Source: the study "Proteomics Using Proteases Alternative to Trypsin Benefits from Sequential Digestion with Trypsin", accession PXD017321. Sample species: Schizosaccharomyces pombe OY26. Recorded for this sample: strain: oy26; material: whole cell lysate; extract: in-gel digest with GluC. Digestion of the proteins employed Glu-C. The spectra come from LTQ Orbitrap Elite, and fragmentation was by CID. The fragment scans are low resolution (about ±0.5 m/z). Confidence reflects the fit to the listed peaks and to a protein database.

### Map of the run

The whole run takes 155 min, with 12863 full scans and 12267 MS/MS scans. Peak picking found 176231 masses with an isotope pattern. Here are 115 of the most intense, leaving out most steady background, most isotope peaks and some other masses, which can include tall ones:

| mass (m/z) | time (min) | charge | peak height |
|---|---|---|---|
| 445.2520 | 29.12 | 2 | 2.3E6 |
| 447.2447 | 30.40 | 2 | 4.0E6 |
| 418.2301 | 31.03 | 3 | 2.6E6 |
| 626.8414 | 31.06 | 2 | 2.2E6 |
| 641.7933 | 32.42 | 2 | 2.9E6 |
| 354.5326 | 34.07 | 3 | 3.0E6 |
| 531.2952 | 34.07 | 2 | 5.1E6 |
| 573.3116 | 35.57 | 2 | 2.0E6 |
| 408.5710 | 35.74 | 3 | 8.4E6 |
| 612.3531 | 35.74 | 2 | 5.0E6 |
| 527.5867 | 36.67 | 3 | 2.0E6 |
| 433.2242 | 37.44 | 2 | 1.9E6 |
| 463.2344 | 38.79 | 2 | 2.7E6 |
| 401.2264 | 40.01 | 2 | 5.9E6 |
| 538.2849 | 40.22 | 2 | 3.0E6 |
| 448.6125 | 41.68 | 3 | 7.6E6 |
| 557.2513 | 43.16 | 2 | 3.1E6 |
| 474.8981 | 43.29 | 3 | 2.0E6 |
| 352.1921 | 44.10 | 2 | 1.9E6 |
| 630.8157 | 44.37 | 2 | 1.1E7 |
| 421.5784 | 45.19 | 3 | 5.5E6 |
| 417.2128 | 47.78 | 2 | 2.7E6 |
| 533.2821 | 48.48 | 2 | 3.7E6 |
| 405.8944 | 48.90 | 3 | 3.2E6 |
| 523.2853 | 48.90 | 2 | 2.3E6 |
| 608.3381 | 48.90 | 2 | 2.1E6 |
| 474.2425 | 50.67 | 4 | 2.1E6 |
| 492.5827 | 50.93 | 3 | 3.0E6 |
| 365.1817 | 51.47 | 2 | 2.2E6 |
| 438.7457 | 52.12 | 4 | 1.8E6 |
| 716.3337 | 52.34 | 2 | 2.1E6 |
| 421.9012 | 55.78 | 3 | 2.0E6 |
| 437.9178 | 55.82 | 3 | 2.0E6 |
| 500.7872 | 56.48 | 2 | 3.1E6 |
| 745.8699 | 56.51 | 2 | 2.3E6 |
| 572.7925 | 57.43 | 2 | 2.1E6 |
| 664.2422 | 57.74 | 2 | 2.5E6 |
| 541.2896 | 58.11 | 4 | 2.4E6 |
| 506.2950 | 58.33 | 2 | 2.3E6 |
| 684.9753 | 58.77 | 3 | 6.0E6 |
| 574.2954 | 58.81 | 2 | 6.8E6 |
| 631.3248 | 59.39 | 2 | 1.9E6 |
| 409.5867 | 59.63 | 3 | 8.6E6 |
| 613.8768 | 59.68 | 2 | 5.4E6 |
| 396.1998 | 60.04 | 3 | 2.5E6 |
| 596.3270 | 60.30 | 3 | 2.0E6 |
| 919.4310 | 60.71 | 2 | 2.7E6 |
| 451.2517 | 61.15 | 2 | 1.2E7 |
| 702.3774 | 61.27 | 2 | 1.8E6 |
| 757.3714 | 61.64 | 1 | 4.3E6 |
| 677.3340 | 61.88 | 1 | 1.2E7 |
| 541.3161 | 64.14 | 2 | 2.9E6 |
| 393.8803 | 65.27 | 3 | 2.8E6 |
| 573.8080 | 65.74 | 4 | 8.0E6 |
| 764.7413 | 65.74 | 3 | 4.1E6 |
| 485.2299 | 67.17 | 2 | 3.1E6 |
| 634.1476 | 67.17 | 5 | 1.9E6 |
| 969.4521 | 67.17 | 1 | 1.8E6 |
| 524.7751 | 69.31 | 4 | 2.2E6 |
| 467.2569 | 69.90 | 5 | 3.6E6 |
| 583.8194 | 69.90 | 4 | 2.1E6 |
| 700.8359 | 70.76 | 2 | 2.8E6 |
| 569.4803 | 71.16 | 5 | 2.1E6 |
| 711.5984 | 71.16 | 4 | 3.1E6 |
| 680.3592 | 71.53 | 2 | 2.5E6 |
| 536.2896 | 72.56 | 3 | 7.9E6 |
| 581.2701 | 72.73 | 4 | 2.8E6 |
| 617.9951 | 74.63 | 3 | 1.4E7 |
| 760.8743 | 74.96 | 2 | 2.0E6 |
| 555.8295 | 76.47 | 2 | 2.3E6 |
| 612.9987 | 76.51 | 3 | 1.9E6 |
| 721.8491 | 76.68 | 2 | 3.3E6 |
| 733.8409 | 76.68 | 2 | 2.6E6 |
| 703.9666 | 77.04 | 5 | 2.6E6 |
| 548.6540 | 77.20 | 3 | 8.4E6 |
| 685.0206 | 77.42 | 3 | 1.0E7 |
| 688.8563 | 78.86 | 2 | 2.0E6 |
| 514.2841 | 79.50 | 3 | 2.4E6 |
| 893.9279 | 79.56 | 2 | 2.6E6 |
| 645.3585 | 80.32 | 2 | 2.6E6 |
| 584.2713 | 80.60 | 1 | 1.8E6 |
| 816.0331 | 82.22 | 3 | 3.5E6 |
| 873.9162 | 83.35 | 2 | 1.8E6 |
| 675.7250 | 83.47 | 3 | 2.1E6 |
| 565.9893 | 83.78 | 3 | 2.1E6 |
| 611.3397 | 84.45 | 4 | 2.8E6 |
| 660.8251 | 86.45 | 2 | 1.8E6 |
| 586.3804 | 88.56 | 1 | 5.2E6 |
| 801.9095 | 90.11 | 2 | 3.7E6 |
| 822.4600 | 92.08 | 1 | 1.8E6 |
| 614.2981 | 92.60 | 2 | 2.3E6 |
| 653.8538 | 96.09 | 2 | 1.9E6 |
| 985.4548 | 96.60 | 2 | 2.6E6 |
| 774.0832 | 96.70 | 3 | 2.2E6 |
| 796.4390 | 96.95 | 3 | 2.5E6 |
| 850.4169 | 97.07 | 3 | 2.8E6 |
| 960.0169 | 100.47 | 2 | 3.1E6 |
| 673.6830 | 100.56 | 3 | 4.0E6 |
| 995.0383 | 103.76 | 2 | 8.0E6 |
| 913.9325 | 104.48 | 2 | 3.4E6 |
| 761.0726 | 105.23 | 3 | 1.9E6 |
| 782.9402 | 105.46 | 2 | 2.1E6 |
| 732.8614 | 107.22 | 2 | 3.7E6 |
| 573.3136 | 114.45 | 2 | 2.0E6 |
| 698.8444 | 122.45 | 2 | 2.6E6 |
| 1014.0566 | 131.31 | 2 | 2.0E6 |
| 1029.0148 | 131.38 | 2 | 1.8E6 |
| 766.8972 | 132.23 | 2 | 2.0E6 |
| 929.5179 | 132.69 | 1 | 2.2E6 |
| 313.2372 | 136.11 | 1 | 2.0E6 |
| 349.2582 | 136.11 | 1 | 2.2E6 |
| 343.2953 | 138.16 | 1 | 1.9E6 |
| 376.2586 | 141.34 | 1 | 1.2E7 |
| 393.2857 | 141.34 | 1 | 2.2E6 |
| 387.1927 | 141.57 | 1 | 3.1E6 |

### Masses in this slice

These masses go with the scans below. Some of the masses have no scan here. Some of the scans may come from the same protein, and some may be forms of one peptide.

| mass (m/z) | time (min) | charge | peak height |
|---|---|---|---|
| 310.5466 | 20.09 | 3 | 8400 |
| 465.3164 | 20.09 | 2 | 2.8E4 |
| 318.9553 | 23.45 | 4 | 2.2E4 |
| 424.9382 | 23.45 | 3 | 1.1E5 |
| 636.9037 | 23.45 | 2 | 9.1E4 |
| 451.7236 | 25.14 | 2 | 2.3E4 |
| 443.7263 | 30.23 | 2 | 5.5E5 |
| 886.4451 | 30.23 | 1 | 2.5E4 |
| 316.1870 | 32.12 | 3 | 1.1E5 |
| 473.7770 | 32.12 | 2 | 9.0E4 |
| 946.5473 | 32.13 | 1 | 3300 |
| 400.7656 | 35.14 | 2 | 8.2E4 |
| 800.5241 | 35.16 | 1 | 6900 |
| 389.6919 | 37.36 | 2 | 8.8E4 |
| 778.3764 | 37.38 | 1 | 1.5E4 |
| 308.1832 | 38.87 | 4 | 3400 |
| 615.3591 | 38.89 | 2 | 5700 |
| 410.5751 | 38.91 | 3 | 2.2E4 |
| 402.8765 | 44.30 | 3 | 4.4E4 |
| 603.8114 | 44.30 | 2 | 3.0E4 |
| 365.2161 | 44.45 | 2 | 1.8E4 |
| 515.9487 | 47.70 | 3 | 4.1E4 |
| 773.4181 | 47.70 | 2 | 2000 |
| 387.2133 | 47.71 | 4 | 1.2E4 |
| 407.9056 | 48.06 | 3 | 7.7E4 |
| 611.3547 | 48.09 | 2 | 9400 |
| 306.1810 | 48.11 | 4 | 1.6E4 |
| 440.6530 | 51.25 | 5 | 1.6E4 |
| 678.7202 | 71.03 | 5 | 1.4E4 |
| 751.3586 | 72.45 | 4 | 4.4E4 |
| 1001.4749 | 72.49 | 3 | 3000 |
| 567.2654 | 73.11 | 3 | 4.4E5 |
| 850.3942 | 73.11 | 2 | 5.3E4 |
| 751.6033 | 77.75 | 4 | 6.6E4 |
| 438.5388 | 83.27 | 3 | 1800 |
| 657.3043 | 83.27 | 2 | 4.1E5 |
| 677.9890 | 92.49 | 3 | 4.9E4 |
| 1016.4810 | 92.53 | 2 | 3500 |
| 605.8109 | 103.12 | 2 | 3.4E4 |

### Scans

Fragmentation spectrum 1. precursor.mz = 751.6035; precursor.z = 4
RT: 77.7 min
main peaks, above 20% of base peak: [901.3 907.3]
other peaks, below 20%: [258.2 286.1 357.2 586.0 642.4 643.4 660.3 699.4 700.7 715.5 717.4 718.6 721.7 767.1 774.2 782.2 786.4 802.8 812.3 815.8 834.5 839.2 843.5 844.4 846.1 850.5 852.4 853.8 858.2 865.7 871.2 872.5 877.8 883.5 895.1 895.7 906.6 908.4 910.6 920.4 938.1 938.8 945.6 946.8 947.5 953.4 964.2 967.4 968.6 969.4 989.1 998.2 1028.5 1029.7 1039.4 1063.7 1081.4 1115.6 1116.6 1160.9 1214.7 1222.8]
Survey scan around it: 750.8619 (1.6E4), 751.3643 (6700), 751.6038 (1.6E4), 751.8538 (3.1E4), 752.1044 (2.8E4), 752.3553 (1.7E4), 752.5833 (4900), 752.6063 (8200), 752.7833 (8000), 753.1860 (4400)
Matched peaks:
b2 286.1
y5 642.4
y5 isotope 643.4
y6 699.4
y7 786.4
b15 2+ 802.8
y8 843.5
y8 isotope 844.4
a8 850.5
y25 3+ 883.5
y18 2+ 947.5
y19 2+ 998.2
y11 1115.6
y11 isotope 1116.6
Proposed peptides:
1) VWAVNNGHMTPSGHN[Deamidated]WVSGQGSGPRIQE (confidence 55%)
2) VWAVNN[Deamidated]GHMTPSGHNWVSGQGSGPRIQE (confidence 30%)
3) VWAVN[Deamidated]NGHMTPSGHNWVSGQGSGPRIQE (confidence 5%)
From: Elongation factor 3 (tef3, O94489)

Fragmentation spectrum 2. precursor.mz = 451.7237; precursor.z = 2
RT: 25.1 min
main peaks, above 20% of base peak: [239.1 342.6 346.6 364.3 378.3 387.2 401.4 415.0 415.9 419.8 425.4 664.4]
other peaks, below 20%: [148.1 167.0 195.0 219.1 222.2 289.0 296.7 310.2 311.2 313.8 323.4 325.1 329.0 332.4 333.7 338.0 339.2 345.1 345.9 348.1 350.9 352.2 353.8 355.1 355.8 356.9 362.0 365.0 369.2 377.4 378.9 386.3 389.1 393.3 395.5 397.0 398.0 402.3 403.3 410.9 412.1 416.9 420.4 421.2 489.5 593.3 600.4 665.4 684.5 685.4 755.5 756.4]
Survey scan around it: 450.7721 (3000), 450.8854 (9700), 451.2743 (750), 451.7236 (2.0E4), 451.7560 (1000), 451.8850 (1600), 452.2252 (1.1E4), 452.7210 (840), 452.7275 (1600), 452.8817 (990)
Matched peaks:
y1 148.1
y2 219.1
b2 239.1
b3 310.2
b7 2+ 378.3
y7 2+ 401.4
b4-NH3 421.2
y5 593.3
y6 664.4
y6 isotope 665.4
b6 684.5
b6 isotope 685.4
b7 755.5
b7 isotope 756.4
Proposed peptides:
1) THAKM[Oxidation]VAE (confidence 98%)
From: Elongation factor 3 (tef3, O94489)

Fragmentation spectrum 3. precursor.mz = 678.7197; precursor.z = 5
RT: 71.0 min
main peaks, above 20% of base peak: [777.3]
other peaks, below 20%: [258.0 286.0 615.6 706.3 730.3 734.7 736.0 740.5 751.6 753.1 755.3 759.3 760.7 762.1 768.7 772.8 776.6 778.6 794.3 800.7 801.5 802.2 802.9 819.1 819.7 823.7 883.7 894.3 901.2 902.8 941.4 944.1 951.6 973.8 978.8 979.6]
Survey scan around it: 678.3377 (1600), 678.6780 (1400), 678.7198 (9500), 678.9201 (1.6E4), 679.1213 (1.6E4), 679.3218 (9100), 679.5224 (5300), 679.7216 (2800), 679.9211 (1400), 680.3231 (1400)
Matched peaks:
b2 286.0
y14 2+ 751.6
y21 3+ 760.7
y15 2+ 800.7
y16 2+ 894.3
y25 3+ 902.8
y27 3+ 978.8
Proposed peptides:
1) VWAVNN[Deamidated]GHMTPSGHNWVSGQGSGPRIQEKEE (confidence 30%)
2) VWAVNNGHMTPSGHN[Deamidated]WVSGQGSGPRIQEKEE (confidence 20%)
3) VWAVNNGHMTPSGHNWVSGQGSGPRIQ[Deamidated]EKEE (confidence 15%)
4) VWAVNNGHMTPSGHNWVSGQ[Deamidated]GSGPRIQEKEE (confidence 15%)
5) something unlisted (confidence 20%)
From: Elongation factor 3 (tef3, O94489), if the peptide is right

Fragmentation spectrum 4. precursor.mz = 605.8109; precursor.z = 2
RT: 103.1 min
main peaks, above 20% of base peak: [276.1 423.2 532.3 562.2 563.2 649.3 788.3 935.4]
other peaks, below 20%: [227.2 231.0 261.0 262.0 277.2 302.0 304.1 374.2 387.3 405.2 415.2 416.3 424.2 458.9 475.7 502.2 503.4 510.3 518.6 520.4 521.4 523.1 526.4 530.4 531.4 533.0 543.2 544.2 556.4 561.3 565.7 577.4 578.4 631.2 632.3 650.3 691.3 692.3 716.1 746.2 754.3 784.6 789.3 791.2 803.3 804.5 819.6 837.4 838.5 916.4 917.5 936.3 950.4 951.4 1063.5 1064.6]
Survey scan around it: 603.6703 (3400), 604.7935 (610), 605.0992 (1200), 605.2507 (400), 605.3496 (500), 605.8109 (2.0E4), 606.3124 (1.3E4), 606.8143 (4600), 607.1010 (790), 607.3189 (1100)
Matched peaks:
y2 261.0
b2 276.1
b3-H2O 405.2
b3 423.2
b3 isotope 424.2
b4-H2O 502.2
b4-H2O isotope 503.4
y9 2+ or b9 2+ 532.3
y5-H2O 544.2
y5 562.2
y5 isotope 563.2
b5-H2O 631.2
b5-NH3 632.3
b5 649.3
b5 isotope 650.3
y6 691.3
y6 isotope 692.3
y7 788.3
y7 isotope 789.3
b7 803.3
b7 isotope 804.5
y8-H2O 917.5
y8 935.4
y8 isotope 936.3
b8 950.4
b8 isotope 951.4
y9 or b9 1063.5
Proposed peptides:
1) FKFPEPGFLE (confidence 99%)
From: Elongation factor 3 (tef3, O94489)

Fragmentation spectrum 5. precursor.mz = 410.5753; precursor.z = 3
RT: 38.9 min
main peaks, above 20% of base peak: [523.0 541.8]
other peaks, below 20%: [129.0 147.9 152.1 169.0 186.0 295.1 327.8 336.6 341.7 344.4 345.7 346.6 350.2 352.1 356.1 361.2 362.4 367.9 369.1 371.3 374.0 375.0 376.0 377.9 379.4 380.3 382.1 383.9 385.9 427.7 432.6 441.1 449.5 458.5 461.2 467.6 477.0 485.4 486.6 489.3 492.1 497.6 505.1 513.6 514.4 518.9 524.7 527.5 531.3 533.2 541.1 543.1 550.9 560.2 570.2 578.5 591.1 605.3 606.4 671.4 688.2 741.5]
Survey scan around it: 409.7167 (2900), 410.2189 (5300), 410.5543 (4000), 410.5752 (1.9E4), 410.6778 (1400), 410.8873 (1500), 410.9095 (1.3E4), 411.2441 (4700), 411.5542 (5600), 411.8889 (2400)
Matched peaks:
y1 147.9
b2-NH3 169.0
b2 186.0
b6 2+ 350.2
y6 2+ 371.3
y9-H2O 3+ or y9-NH3 3+ 385.9
y7 2+ 449.5
y8 2+ 523.0
y4 531.3
b9-H2O 2+ or b9-NH3 2+ 533.2
b9 2+ 541.8
y6 741.5
Proposed peptides:
1) GQFRPLVRKE (confidence 99%)
From: Elongation factor 3 (tef3, O94489)

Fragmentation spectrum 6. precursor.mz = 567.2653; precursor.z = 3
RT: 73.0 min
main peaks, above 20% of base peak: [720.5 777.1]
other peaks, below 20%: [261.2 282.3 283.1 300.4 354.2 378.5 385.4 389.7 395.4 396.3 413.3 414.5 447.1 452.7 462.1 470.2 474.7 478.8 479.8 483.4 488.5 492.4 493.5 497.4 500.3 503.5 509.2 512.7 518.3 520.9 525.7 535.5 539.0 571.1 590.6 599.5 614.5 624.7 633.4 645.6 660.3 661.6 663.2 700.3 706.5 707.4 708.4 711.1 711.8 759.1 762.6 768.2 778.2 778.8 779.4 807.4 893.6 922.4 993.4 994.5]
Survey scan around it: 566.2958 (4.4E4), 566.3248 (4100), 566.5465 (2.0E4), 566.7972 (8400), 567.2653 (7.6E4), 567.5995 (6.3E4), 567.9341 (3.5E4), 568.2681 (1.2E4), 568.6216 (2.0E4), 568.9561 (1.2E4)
Matched peaks:
y6 2+ 354.2
y7 2+ 389.7
b7-H2O 2+ 395.4
b9-H2O 2+ 488.5
b9 2+ 497.4
y4 503.5
b6 660.3
y6 707.4
y6 isotope 708.4
b13 2+ 720.5
b14 2+ 777.1
b7 807.4
b8 922.4
b9 993.4
b9 isotope 994.5
Proposed peptides:
1) KEEGDTFDAFGNKIE (confidence 98%)
From: Elongation factor 3 (tef3, O94489)

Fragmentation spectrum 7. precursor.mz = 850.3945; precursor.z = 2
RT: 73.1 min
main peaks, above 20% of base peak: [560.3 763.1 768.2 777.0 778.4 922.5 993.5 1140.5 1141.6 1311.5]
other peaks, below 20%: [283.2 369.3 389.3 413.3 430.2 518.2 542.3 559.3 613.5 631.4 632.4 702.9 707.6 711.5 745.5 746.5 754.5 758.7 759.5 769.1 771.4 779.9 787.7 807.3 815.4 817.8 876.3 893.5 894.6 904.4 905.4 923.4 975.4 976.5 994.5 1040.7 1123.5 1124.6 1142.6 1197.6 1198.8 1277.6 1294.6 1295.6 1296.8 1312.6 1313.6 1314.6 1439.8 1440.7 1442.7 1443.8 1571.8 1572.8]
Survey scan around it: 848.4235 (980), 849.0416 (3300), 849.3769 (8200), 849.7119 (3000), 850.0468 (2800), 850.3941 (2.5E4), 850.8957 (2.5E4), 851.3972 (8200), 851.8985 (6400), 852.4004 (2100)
The same neutral mass as scan 6, in a different charge state and at about the same time. Shared peaks include that scan's b7, b8, b9, b14 2+ and y6.
Matched peaks:
b3-H2O 369.3
y3 389.3
b5 559.3
y5 560.3
y6 707.6
b14 2+ 777.0
y7 778.4
b7 807.3
y8 893.5
y8 isotope 894.6
b8-H2O 904.4
b8 922.5
b8 isotope 923.4
b9-H2O 975.4
b9 993.5
b9 isotope 994.5
y9 1040.7
b10 1140.5
y10 1141.6
y10 isotope 1142.6
b11 1197.6
b11 isotope 1198.8
b12-NH3 1294.6
y12-H2O 1295.6
b12 1311.5
b12 isotope 1312.6
y12 1313.6
y12 isotope 1314.6
b13 1439.8
b13 isotope 1440.7
y13 1442.7
y13 isotope 1443.8
y14 1571.8
y14 isotope 1572.8
Proposed peptides:
1) KEEGDTFDAFGNKIE (confidence 99%)
From: Elongation factor 3 (tef3, O94489)

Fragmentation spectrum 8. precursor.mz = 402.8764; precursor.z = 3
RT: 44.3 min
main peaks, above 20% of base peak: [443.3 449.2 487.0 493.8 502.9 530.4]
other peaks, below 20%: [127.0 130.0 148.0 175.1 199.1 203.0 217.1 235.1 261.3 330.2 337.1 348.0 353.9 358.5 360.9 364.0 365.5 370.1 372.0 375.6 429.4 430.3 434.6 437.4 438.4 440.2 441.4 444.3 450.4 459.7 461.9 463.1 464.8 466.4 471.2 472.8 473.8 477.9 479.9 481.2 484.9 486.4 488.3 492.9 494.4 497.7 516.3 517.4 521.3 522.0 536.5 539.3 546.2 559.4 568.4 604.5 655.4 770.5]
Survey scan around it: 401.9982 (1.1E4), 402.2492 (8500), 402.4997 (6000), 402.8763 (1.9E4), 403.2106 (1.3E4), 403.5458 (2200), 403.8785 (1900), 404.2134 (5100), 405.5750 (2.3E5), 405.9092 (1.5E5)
Matched peaks:
y1 148.0
a2 175.1
b2 203.0
y2-H2O 217.1
y2 235.1
b9-H2O 2+ 477.9
b9 2+ 487.0
y9-H2O 2+ 493.8
y9 2+ 502.9
b10-H2O 2+ 521.3
b10 2+ 530.4
y10-H2O 2+ 559.4
y10 2+ 568.4
Proposed peptides:
1) AMDKASRVISE (confidence 99%)
From: Elongation factor 3 (tef3, O94489)

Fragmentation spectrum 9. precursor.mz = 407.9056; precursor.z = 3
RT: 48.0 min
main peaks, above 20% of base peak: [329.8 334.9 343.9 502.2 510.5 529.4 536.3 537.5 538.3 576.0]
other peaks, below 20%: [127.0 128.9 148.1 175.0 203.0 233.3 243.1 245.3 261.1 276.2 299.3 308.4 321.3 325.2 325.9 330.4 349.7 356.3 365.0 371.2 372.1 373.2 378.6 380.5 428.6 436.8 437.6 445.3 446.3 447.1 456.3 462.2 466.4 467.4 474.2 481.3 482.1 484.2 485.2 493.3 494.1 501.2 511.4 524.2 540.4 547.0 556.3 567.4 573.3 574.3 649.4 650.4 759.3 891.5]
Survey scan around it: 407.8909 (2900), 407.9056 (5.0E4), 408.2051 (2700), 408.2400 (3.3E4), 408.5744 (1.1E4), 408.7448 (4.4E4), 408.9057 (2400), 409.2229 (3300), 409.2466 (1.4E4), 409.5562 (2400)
Matched peaks:
y1 148.1
a2 175.0
b2 203.0
y2-H2O 243.1
y2 261.1
y5 2+ 325.2
b6 2+ 343.9
y3-H2O 371.2
b4 445.3
y7 2+ 446.3
b8 2+ 481.3
y8 2+ 510.5
y4 536.3
y4 isotope 537.5
b5 573.3
b5 isotope 574.3
y9 2+ 576.0
y5 649.4
y5 isotope 650.4
y7 891.5
Proposed peptides:
1) AMKNKIFKIE (confidence 99%)
From: Elongation factor 3 (tef3, O94489)

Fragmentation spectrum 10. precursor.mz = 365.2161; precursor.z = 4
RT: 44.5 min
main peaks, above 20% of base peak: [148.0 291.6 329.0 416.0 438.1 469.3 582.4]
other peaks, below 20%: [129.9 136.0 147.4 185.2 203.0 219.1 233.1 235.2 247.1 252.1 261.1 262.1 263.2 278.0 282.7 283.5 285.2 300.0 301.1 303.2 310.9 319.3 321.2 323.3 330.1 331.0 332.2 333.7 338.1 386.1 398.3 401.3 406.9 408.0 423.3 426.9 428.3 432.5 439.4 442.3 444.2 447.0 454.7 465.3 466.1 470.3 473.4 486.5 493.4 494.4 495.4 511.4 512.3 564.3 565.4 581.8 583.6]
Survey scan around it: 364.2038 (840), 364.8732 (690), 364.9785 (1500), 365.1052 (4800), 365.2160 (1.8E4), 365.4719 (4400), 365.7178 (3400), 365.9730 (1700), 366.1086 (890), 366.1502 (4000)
Matched peaks: no ion series assigned
Proposed peptides: unidentified

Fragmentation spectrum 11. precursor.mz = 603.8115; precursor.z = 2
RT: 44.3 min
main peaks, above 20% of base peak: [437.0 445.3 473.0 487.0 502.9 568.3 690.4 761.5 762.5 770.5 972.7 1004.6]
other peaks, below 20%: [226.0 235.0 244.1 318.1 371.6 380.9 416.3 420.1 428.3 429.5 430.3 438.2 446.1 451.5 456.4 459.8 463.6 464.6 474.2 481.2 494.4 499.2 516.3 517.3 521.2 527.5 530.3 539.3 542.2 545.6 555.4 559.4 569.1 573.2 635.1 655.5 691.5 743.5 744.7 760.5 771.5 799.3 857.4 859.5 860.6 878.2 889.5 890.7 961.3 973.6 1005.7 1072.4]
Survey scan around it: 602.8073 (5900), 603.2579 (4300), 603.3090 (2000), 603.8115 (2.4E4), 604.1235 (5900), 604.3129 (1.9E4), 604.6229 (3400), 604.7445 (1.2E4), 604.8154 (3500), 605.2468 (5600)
The same neutral mass as scan 8, in a different charge state and at about the same time. Shared peaks include that scan's b9 2+, b10 2+, y2, y9 2+ and y10 2+.
Matched peaks:
y2 235.0
b3 318.1
b7 2+ 380.9
b4-H2O 428.3
b8 2+ or y4-NH3 430.3
y8 2+ 445.3
b9 2+ 487.0
b5-H2O 499.2
y9 2+ 502.9
b5 517.3
b10 2+ 530.3
y10 2+ 568.3
y6 690.4
y6 isotope 691.5
b7 760.5
y7 761.5
y7 isotope 762.5
b8 859.5
b8 isotope 860.6
y8 889.5
y8 isotope 890.7
b9 972.7
b9 isotope 973.6
y9 1004.6
y9 isotope 1005.7
Proposed peptides:
1) AMDKASRVISE (confidence 99%)
From: Elongation factor 3 (tef3, O94489)

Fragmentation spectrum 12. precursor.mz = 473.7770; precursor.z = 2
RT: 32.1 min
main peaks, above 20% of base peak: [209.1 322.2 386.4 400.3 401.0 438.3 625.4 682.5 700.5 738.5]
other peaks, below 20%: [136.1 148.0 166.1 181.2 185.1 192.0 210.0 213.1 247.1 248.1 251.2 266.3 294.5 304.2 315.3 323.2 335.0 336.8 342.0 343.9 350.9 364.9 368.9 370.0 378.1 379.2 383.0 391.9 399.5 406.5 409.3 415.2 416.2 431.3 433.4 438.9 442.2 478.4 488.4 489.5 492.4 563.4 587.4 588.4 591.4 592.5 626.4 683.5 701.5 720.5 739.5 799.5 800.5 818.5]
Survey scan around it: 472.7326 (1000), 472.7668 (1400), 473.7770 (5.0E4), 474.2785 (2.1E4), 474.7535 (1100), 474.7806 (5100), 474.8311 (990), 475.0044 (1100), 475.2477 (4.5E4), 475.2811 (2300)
Matched peaks:
y1 148.0
a2 181.2
b2 209.1
y2 247.1
b3-H2O 304.2
b3 322.2
b6 2+ 350.9
b7 2+ 400.3
a4 431.3
y7 2+ 438.3
y4 488.4
y4 isotope 489.5
b5 587.4
b5 isotope 588.4
y5 625.4
y5 isotope 626.4
b6-H2O 682.5
b6 700.5
b6 isotope 701.5
y6-H2O 720.5
y6 738.5
y6 isotope 739.5
b7 799.5
b7 isotope 800.5
Proposed peptides:
1) AHIHKIVE (confidence 99%)
From: Elongation factor 3 (tef3, O94489)

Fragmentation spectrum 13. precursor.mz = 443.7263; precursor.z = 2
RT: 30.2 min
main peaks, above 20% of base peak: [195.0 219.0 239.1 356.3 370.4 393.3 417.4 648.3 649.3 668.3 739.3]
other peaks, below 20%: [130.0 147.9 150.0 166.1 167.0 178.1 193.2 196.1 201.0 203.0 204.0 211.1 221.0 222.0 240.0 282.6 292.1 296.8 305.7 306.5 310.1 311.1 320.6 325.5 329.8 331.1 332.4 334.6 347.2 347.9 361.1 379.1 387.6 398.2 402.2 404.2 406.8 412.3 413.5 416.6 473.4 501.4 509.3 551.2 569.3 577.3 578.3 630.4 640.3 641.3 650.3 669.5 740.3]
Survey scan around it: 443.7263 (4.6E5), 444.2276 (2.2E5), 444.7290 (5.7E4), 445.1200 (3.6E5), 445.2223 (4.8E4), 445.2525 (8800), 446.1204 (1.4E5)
Compared with scan 2, the neutral mass is about 15.99 Da lighter. Recurring here: that scan's b2, b3, y1 and y2. Shifted by that mass, divided by the ion's charge: scan 2's b6 to 668.3, b7 to 739.3, b7 2+ to 370.4, y5 to 577.3, y6 to 648.3.
Matched peaks:
y1-H2O 130.0
y1 147.9
y2-H2O 201.0
a2 211.1
y2 219.0
b2-H2O 221.0
b2 239.1
b3-H2O 292.1
b3 310.1
b7 2+ 370.4
y7 2+ 393.3
b5-H2O 551.2
b5 569.3
y5 577.3
y5 isotope 578.3
a6 640.3
y6 648.3
y6 isotope 649.3
b6 668.3
b6 isotope 669.5
b7 739.3
b7 isotope 740.3
Proposed peptides:
1) THAKMVAE (confidence 99%)
From: Elongation factor 3 (tef3, O94489)

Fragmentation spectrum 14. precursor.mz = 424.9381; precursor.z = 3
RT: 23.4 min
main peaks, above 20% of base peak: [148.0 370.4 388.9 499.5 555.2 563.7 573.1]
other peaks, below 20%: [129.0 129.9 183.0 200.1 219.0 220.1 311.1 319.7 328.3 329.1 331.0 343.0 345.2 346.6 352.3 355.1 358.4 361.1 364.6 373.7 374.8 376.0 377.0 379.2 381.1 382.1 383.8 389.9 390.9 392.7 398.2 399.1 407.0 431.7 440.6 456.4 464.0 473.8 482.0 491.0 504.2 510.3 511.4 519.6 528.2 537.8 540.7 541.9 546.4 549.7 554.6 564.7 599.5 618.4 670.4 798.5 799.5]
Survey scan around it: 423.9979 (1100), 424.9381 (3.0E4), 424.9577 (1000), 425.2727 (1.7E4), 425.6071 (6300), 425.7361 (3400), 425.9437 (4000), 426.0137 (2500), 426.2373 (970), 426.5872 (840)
Matched peaks:
y1 148.0
b2 200.1
y2 219.0
y7 2+ 373.7
b11 3+ 376.0
b4 456.4
b9 2+ 499.5
b10 2+ 528.2
y10 2+ 537.8
b11-H2O 2+ 554.6
b11 2+ 563.7
y11 2+ 573.1
y6 618.4
Proposed peptides:
1) KAKKAKKLTGAE (confidence 99%)
From: Elongation factor 3 (tef3, O94489)

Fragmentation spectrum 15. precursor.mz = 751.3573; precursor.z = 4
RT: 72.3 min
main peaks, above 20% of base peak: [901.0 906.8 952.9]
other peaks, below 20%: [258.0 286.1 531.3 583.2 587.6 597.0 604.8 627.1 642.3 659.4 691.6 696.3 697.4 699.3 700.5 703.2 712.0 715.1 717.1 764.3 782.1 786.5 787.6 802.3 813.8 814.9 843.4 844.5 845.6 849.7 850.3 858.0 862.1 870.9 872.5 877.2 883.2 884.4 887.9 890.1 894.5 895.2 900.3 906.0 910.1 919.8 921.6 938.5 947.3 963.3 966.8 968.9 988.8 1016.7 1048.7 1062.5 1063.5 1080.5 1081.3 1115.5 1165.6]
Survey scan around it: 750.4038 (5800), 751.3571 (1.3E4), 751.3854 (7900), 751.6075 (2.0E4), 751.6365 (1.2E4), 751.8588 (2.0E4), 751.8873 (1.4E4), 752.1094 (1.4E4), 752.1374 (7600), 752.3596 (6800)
Matched peaks:
b2 286.1
y5 642.3
y6 699.3
y7 786.5
y8 843.4
y25 3+ 883.2
y26 3+ 906.8
b27 3+ 952.9
y27 3+ 968.9
b20 2+ 1080.5
y11 1115.5
Proposed peptides:
1) VWAVNNGHMTPSGHNWVSGQGSGPRIQE (confidence 99%)
From: Elongation factor 3 (tef3, O94489)

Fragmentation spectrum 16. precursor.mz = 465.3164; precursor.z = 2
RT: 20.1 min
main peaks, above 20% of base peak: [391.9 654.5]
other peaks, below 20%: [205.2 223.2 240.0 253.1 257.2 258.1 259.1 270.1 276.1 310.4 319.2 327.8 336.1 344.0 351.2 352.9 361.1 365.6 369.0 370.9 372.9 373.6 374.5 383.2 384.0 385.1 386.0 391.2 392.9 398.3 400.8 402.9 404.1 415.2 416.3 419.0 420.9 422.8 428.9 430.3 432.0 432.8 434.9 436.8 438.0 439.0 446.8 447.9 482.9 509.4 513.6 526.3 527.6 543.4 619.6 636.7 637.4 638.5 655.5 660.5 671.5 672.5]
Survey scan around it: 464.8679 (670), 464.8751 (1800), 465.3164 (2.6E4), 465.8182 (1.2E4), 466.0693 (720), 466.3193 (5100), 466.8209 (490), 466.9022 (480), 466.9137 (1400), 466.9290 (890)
Matched peaks:
b2-NH3 253.1
y2-NH3 259.1
b2 270.1
y2 276.1
b5 2+ 327.8
b6 2+ 391.9
b3 398.3
y3 404.1
b4-NH3 509.4
b4 526.3
b5-NH3 637.4
b5-NH3 isotope 638.5
b5 654.5
b5 isotope 655.5
y5 660.5
Proposed peptides:
1) LRKKKKE (confidence 85%)
2) something unlisted (confidence 15%)
From: Elongation factor 3 (tef3, O94489)

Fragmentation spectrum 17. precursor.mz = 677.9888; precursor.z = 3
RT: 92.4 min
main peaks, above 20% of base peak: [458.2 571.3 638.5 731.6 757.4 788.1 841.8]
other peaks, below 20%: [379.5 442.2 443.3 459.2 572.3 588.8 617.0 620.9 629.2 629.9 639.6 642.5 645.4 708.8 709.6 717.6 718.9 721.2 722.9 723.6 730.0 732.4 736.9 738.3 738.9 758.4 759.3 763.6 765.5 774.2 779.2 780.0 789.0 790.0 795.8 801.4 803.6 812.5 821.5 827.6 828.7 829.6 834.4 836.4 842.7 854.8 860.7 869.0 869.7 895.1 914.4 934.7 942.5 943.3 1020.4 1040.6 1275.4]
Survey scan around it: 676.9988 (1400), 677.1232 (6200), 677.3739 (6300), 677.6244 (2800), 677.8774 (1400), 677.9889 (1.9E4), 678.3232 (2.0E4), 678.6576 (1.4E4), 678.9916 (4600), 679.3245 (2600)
Matched peaks:
b3 442.2
b3 isotope 443.3
y4 458.2
y4 isotope 459.2
y5 571.3
y5 isotope 572.3
b11 2+ 638.5
b12 2+ 731.6
y6 757.4
y6 isotope 758.4
b13-H2O 2+ or b13-NH3 2+ 779.2
b13 2+ 788.1
y14 2+ 795.8
b6 801.4
b14 2+ or y15-H2O 2+ 836.4
b15 2+ 914.4
y8 942.5
Proposed peptides:
1) RWVPMMSSDNAWLPRGE (confidence 99%)
From: Elongation factor 3 (tef3, O94489)

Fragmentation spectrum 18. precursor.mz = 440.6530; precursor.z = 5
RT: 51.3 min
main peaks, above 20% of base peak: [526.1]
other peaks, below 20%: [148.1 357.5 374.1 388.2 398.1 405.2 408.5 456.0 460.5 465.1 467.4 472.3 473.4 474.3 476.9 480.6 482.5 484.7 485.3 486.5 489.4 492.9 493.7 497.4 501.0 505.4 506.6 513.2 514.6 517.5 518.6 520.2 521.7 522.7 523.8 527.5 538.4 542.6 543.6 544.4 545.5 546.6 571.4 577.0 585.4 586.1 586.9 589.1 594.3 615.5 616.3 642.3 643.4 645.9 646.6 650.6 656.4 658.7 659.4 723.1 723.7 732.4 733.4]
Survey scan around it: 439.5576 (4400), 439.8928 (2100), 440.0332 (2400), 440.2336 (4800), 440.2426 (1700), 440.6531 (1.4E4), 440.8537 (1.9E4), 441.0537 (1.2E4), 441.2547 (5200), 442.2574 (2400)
Matched peaks:
y1 148.1
y12 3+ 482.5
b5 571.4
b6 642.3
Proposed peptides:
1) VDRAEALKSGQFRPLVRKE (confidence 95%)
From: Elongation factor 3 (tef3, O94489)

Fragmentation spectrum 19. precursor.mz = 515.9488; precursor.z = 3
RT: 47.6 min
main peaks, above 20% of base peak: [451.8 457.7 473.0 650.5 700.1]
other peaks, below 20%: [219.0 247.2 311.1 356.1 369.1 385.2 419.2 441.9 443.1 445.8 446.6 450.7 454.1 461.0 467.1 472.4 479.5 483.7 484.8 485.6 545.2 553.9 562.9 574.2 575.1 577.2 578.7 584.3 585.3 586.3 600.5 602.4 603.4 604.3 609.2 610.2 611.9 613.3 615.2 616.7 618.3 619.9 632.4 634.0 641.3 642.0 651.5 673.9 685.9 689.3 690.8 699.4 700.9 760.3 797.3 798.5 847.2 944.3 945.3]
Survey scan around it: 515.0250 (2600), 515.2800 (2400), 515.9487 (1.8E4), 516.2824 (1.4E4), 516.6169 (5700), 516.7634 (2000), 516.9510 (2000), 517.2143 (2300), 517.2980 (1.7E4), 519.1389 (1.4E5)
Matched peaks:
a2 219.0
b2 247.2
y2 311.1
y12-H2O 3+ or b12-H2O 3+ 461.0
y12 3+ or b12 3+ 467.1
y8 2+ 473.0
b5-NH3 585.3
b5 602.4
b5 isotope 603.4
b11 2+ 618.3
y11 2+ 650.5
y5 689.3
b6 699.4
y12 2+ or b12 2+ 700.1
y6 760.3
y7 847.2
y8 944.3
y8 isotope 945.3
Proposed peptides:
1) FVKKVPSAKSYYE (confidence 99%)
From: Elongation factor 3 (tef3, O94489)

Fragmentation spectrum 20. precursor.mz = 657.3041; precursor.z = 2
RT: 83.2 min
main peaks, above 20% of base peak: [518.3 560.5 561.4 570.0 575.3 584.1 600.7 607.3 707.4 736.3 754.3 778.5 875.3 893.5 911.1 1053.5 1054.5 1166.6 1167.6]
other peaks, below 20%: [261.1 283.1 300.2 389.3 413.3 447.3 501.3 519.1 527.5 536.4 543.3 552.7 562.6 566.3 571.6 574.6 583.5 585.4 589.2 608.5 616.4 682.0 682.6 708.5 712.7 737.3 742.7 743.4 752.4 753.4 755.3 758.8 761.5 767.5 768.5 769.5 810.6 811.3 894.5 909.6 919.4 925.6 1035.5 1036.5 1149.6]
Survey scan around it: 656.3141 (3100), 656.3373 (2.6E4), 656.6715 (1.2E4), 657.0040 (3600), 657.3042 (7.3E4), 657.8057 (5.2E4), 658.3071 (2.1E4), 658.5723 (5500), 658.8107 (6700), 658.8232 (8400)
Against scan 7, the neutral mass is about 386.18 Da lighter. Shared peaks include that scan's y3, y5, y6, y7 and y8. Moved by the same mass: scan 7's b9 to 607.3 (b6 here), b10 to 754.3 (b7 here), b11 to 811.3 (b8 here), b13 to 1053.5 (b10 here).
Matched peaks:
y2 261.1
y3 389.3
y8 2+ 447.3
b5-H2O 518.3
y5-NH3 543.3
y5 560.5
y5 isotope 561.4
b6-H2O 589.2
b6 607.3
b6 isotope 608.5
y6 707.4
y6 isotope 708.5
b7-H2O 736.3
b7 754.3
b7 isotope 755.3
y7 778.5
b8 811.3
y8 893.5
y8 isotope 894.5
b10-H2O 1035.5
b10 1053.5
b10 isotope 1054.5
b11-NH3 1149.6
b11 1166.6
b11 isotope 1167.6
Proposed peptides:
1) GDTFDAFGNKIE (confidence 99%)
From: Elongation factor 3 (tef3, O94489)

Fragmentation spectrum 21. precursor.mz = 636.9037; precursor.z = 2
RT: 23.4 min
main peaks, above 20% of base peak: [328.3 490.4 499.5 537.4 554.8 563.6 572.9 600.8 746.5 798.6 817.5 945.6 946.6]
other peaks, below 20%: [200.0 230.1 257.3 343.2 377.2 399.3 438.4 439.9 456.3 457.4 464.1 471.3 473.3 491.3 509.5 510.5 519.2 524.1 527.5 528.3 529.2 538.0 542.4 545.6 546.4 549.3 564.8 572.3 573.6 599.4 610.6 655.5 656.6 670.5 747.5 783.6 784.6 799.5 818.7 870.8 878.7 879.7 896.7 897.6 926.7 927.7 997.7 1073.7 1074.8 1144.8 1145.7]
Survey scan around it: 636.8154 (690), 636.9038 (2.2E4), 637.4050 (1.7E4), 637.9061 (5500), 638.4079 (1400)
Same neutral mass as scan 14, in a different charge state and at about the same time. Recurring here: that scan's b2, b4, b9 2+, b11 2+, y10 2+ and y11 2+.
Matched peaks:
b2 200.0
b3 328.3
y4 377.2
b4-H2O 438.4
b4 456.3
b4 isotope 457.4
y9 2+ 473.3
y5 490.4
y5 isotope 491.3
b9 2+ 499.5
b5-H2O 509.5
b5 527.5
y10 2+ 537.4
b11 2+ 563.6
y11 2+ 572.9
b6 655.5
y7 746.5
y7 isotope 747.5
b7 783.6
b7 isotope 784.6
y8 817.5
y8 isotope 818.7
b8-H2O 878.7
b8 896.7
b8 isotope 897.6
y9 945.6
y9 isotope 946.6
b9 997.7
y10 1073.7
y10 isotope 1074.8
y11 1144.8
y11 isotope 1145.7
Proposed peptides:
1) KAKKAKKLTGAE (confidence 99%)
From: Elongation factor 3 (tef3, O94489)

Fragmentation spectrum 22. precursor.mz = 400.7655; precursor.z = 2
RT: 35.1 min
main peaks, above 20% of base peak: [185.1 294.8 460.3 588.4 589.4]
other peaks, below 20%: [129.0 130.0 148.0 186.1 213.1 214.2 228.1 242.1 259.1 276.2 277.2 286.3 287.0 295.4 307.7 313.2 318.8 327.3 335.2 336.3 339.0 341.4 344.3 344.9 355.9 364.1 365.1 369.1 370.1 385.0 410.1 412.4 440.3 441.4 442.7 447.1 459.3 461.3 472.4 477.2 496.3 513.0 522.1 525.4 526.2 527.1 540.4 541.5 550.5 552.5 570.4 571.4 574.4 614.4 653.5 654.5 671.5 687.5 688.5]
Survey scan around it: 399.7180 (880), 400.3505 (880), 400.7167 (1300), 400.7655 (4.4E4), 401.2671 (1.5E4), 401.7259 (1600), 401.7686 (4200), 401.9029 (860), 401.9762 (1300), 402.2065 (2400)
Matched peaks:
y1 148.0
a2 185.1
b2 213.1
y2 276.2
y5 2+ 294.8
a3 313.2
b3 341.4
y6 2+ 344.3
b4 412.4
y4 460.3
y4 isotope 461.3
b5 525.4
b5 isotope 526.2
y5-H2O 570.4
y5-NH3 571.4
y5 588.4
y5 isotope 589.4
b6 653.5
b6 isotope 654.5
y6 687.5
y6 isotope 688.5
Proposed peptides:
1) IVKALKE (confidence 95%)
From: Elongation factor 3 (tef3, O94489)

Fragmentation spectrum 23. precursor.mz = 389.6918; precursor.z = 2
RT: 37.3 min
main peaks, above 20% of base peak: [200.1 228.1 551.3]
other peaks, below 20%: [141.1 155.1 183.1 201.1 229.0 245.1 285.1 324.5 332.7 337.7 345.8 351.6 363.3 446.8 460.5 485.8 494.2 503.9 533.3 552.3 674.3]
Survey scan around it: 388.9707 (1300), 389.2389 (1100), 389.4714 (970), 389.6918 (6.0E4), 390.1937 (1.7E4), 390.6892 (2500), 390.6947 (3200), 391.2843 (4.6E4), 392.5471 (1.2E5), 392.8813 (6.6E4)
Matched peaks:
a2 200.1
b2 228.1
b3 285.1
y6 2+ 332.7
y3 363.3
y4 494.2
y5-H2O 533.3
y5 551.3
y5 isotope 552.3
Proposed peptides:
1) NIGMKSE (confidence 99%)
From: Elongation factor 3 (tef3, O94489)

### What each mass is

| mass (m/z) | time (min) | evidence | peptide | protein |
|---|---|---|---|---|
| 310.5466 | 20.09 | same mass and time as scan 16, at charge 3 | LRKKKKE | tef3 |
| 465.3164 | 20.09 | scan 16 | LRKKKKE | tef3 |
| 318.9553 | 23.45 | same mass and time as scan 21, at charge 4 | KAKKAKKLTGAE | tef3 |
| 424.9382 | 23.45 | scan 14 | KAKKAKKLTGAE | tef3 |
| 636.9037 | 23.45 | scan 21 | KAKKAKKLTGAE | tef3 |
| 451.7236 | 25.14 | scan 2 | THAKM[Oxidation]VAE | tef3 |
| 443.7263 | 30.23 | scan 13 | THAKMVAE | tef3 |
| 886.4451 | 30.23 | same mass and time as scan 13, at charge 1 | THAKMVAE | tef3 |
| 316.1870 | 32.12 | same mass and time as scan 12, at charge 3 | AHIHKIVE | tef3 |
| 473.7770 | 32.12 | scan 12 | AHIHKIVE | tef3 |
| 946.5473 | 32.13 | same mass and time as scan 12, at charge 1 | AHIHKIVE | tef3 |
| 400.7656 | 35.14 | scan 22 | IVKALKE | tef3 |
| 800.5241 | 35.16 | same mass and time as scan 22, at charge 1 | IVKALKE | tef3 |
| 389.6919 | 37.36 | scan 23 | NIGMKSE | tef3 |
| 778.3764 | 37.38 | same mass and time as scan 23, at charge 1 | NIGMKSE | tef3 |
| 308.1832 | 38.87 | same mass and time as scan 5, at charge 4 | GQFRPLVRKE | tef3 |
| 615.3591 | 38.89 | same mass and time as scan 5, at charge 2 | GQFRPLVRKE | tef3 |
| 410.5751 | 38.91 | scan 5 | GQFRPLVRKE | tef3 |
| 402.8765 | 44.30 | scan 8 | AMDKASRVISE | tef3 |
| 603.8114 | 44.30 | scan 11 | AMDKASRVISE | tef3 |
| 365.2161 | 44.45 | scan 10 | not assigned | - |
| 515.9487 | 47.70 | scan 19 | FVKKVPSAKSYYE | tef3 |
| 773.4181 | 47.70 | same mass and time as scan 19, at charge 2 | FVKKVPSAKSYYE | tef3 |
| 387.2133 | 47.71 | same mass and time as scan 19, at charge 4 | FVKKVPSAKSYYE | tef3 |
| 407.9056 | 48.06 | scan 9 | AMKNKIFKIE | tef3 |
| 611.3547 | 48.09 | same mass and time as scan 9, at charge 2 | AMKNKIFKIE | tef3 |
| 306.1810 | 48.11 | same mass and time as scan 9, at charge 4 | AMKNKIFKIE | tef3 |
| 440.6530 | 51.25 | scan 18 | VDRAEALKSGQFRPLVRKE | tef3 |
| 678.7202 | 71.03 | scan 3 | VWAVNN[Deamidated]GHMTPSGHNWVSGQGSGPRIQEKEE (only a guess) | tef3, if the peptide is right |
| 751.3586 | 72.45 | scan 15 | VWAVNNGHMTPSGHNWVSGQGSGPRIQE | tef3 |
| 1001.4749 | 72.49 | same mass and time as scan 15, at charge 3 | VWAVNNGHMTPSGHNWVSGQGSGPRIQE | tef3 |
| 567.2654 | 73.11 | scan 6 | KEEGDTFDAFGNKIE | tef3 |
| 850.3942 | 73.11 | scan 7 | KEEGDTFDAFGNKIE | tef3 |
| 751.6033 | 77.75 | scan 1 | VWAVNNGHMTPSGHN[Deamidated]WVSGQGSGPRIQE (site uncertain) | tef3 |
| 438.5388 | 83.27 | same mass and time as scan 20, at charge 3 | GDTFDAFGNKIE | tef3 |
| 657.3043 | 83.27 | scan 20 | GDTFDAFGNKIE | tef3 |
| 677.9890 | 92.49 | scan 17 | RWVPMMSSDNAWLPRGE | tef3 |
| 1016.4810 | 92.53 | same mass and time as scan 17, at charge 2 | RWVPMMSSDNAWLPRGE | tef3 |
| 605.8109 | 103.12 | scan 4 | FKFPEPGFLE | tef3 |

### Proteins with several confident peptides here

- Scans 1, 2, 4, 5, 6, 7, 8, 9, 11, 12, 13, 14, 15, 16, 17, 18, 19, 20, 21, 22 and 23: 16 peptides of Elongation factor 3 (tef3, O94489). These scans cover residues 402-409, 528-534, 634-646, 654-663, 774-784, 789-798, 828-851, 855-881 and 970-1031 of its 1047 residues. Scan 3 may belong here too.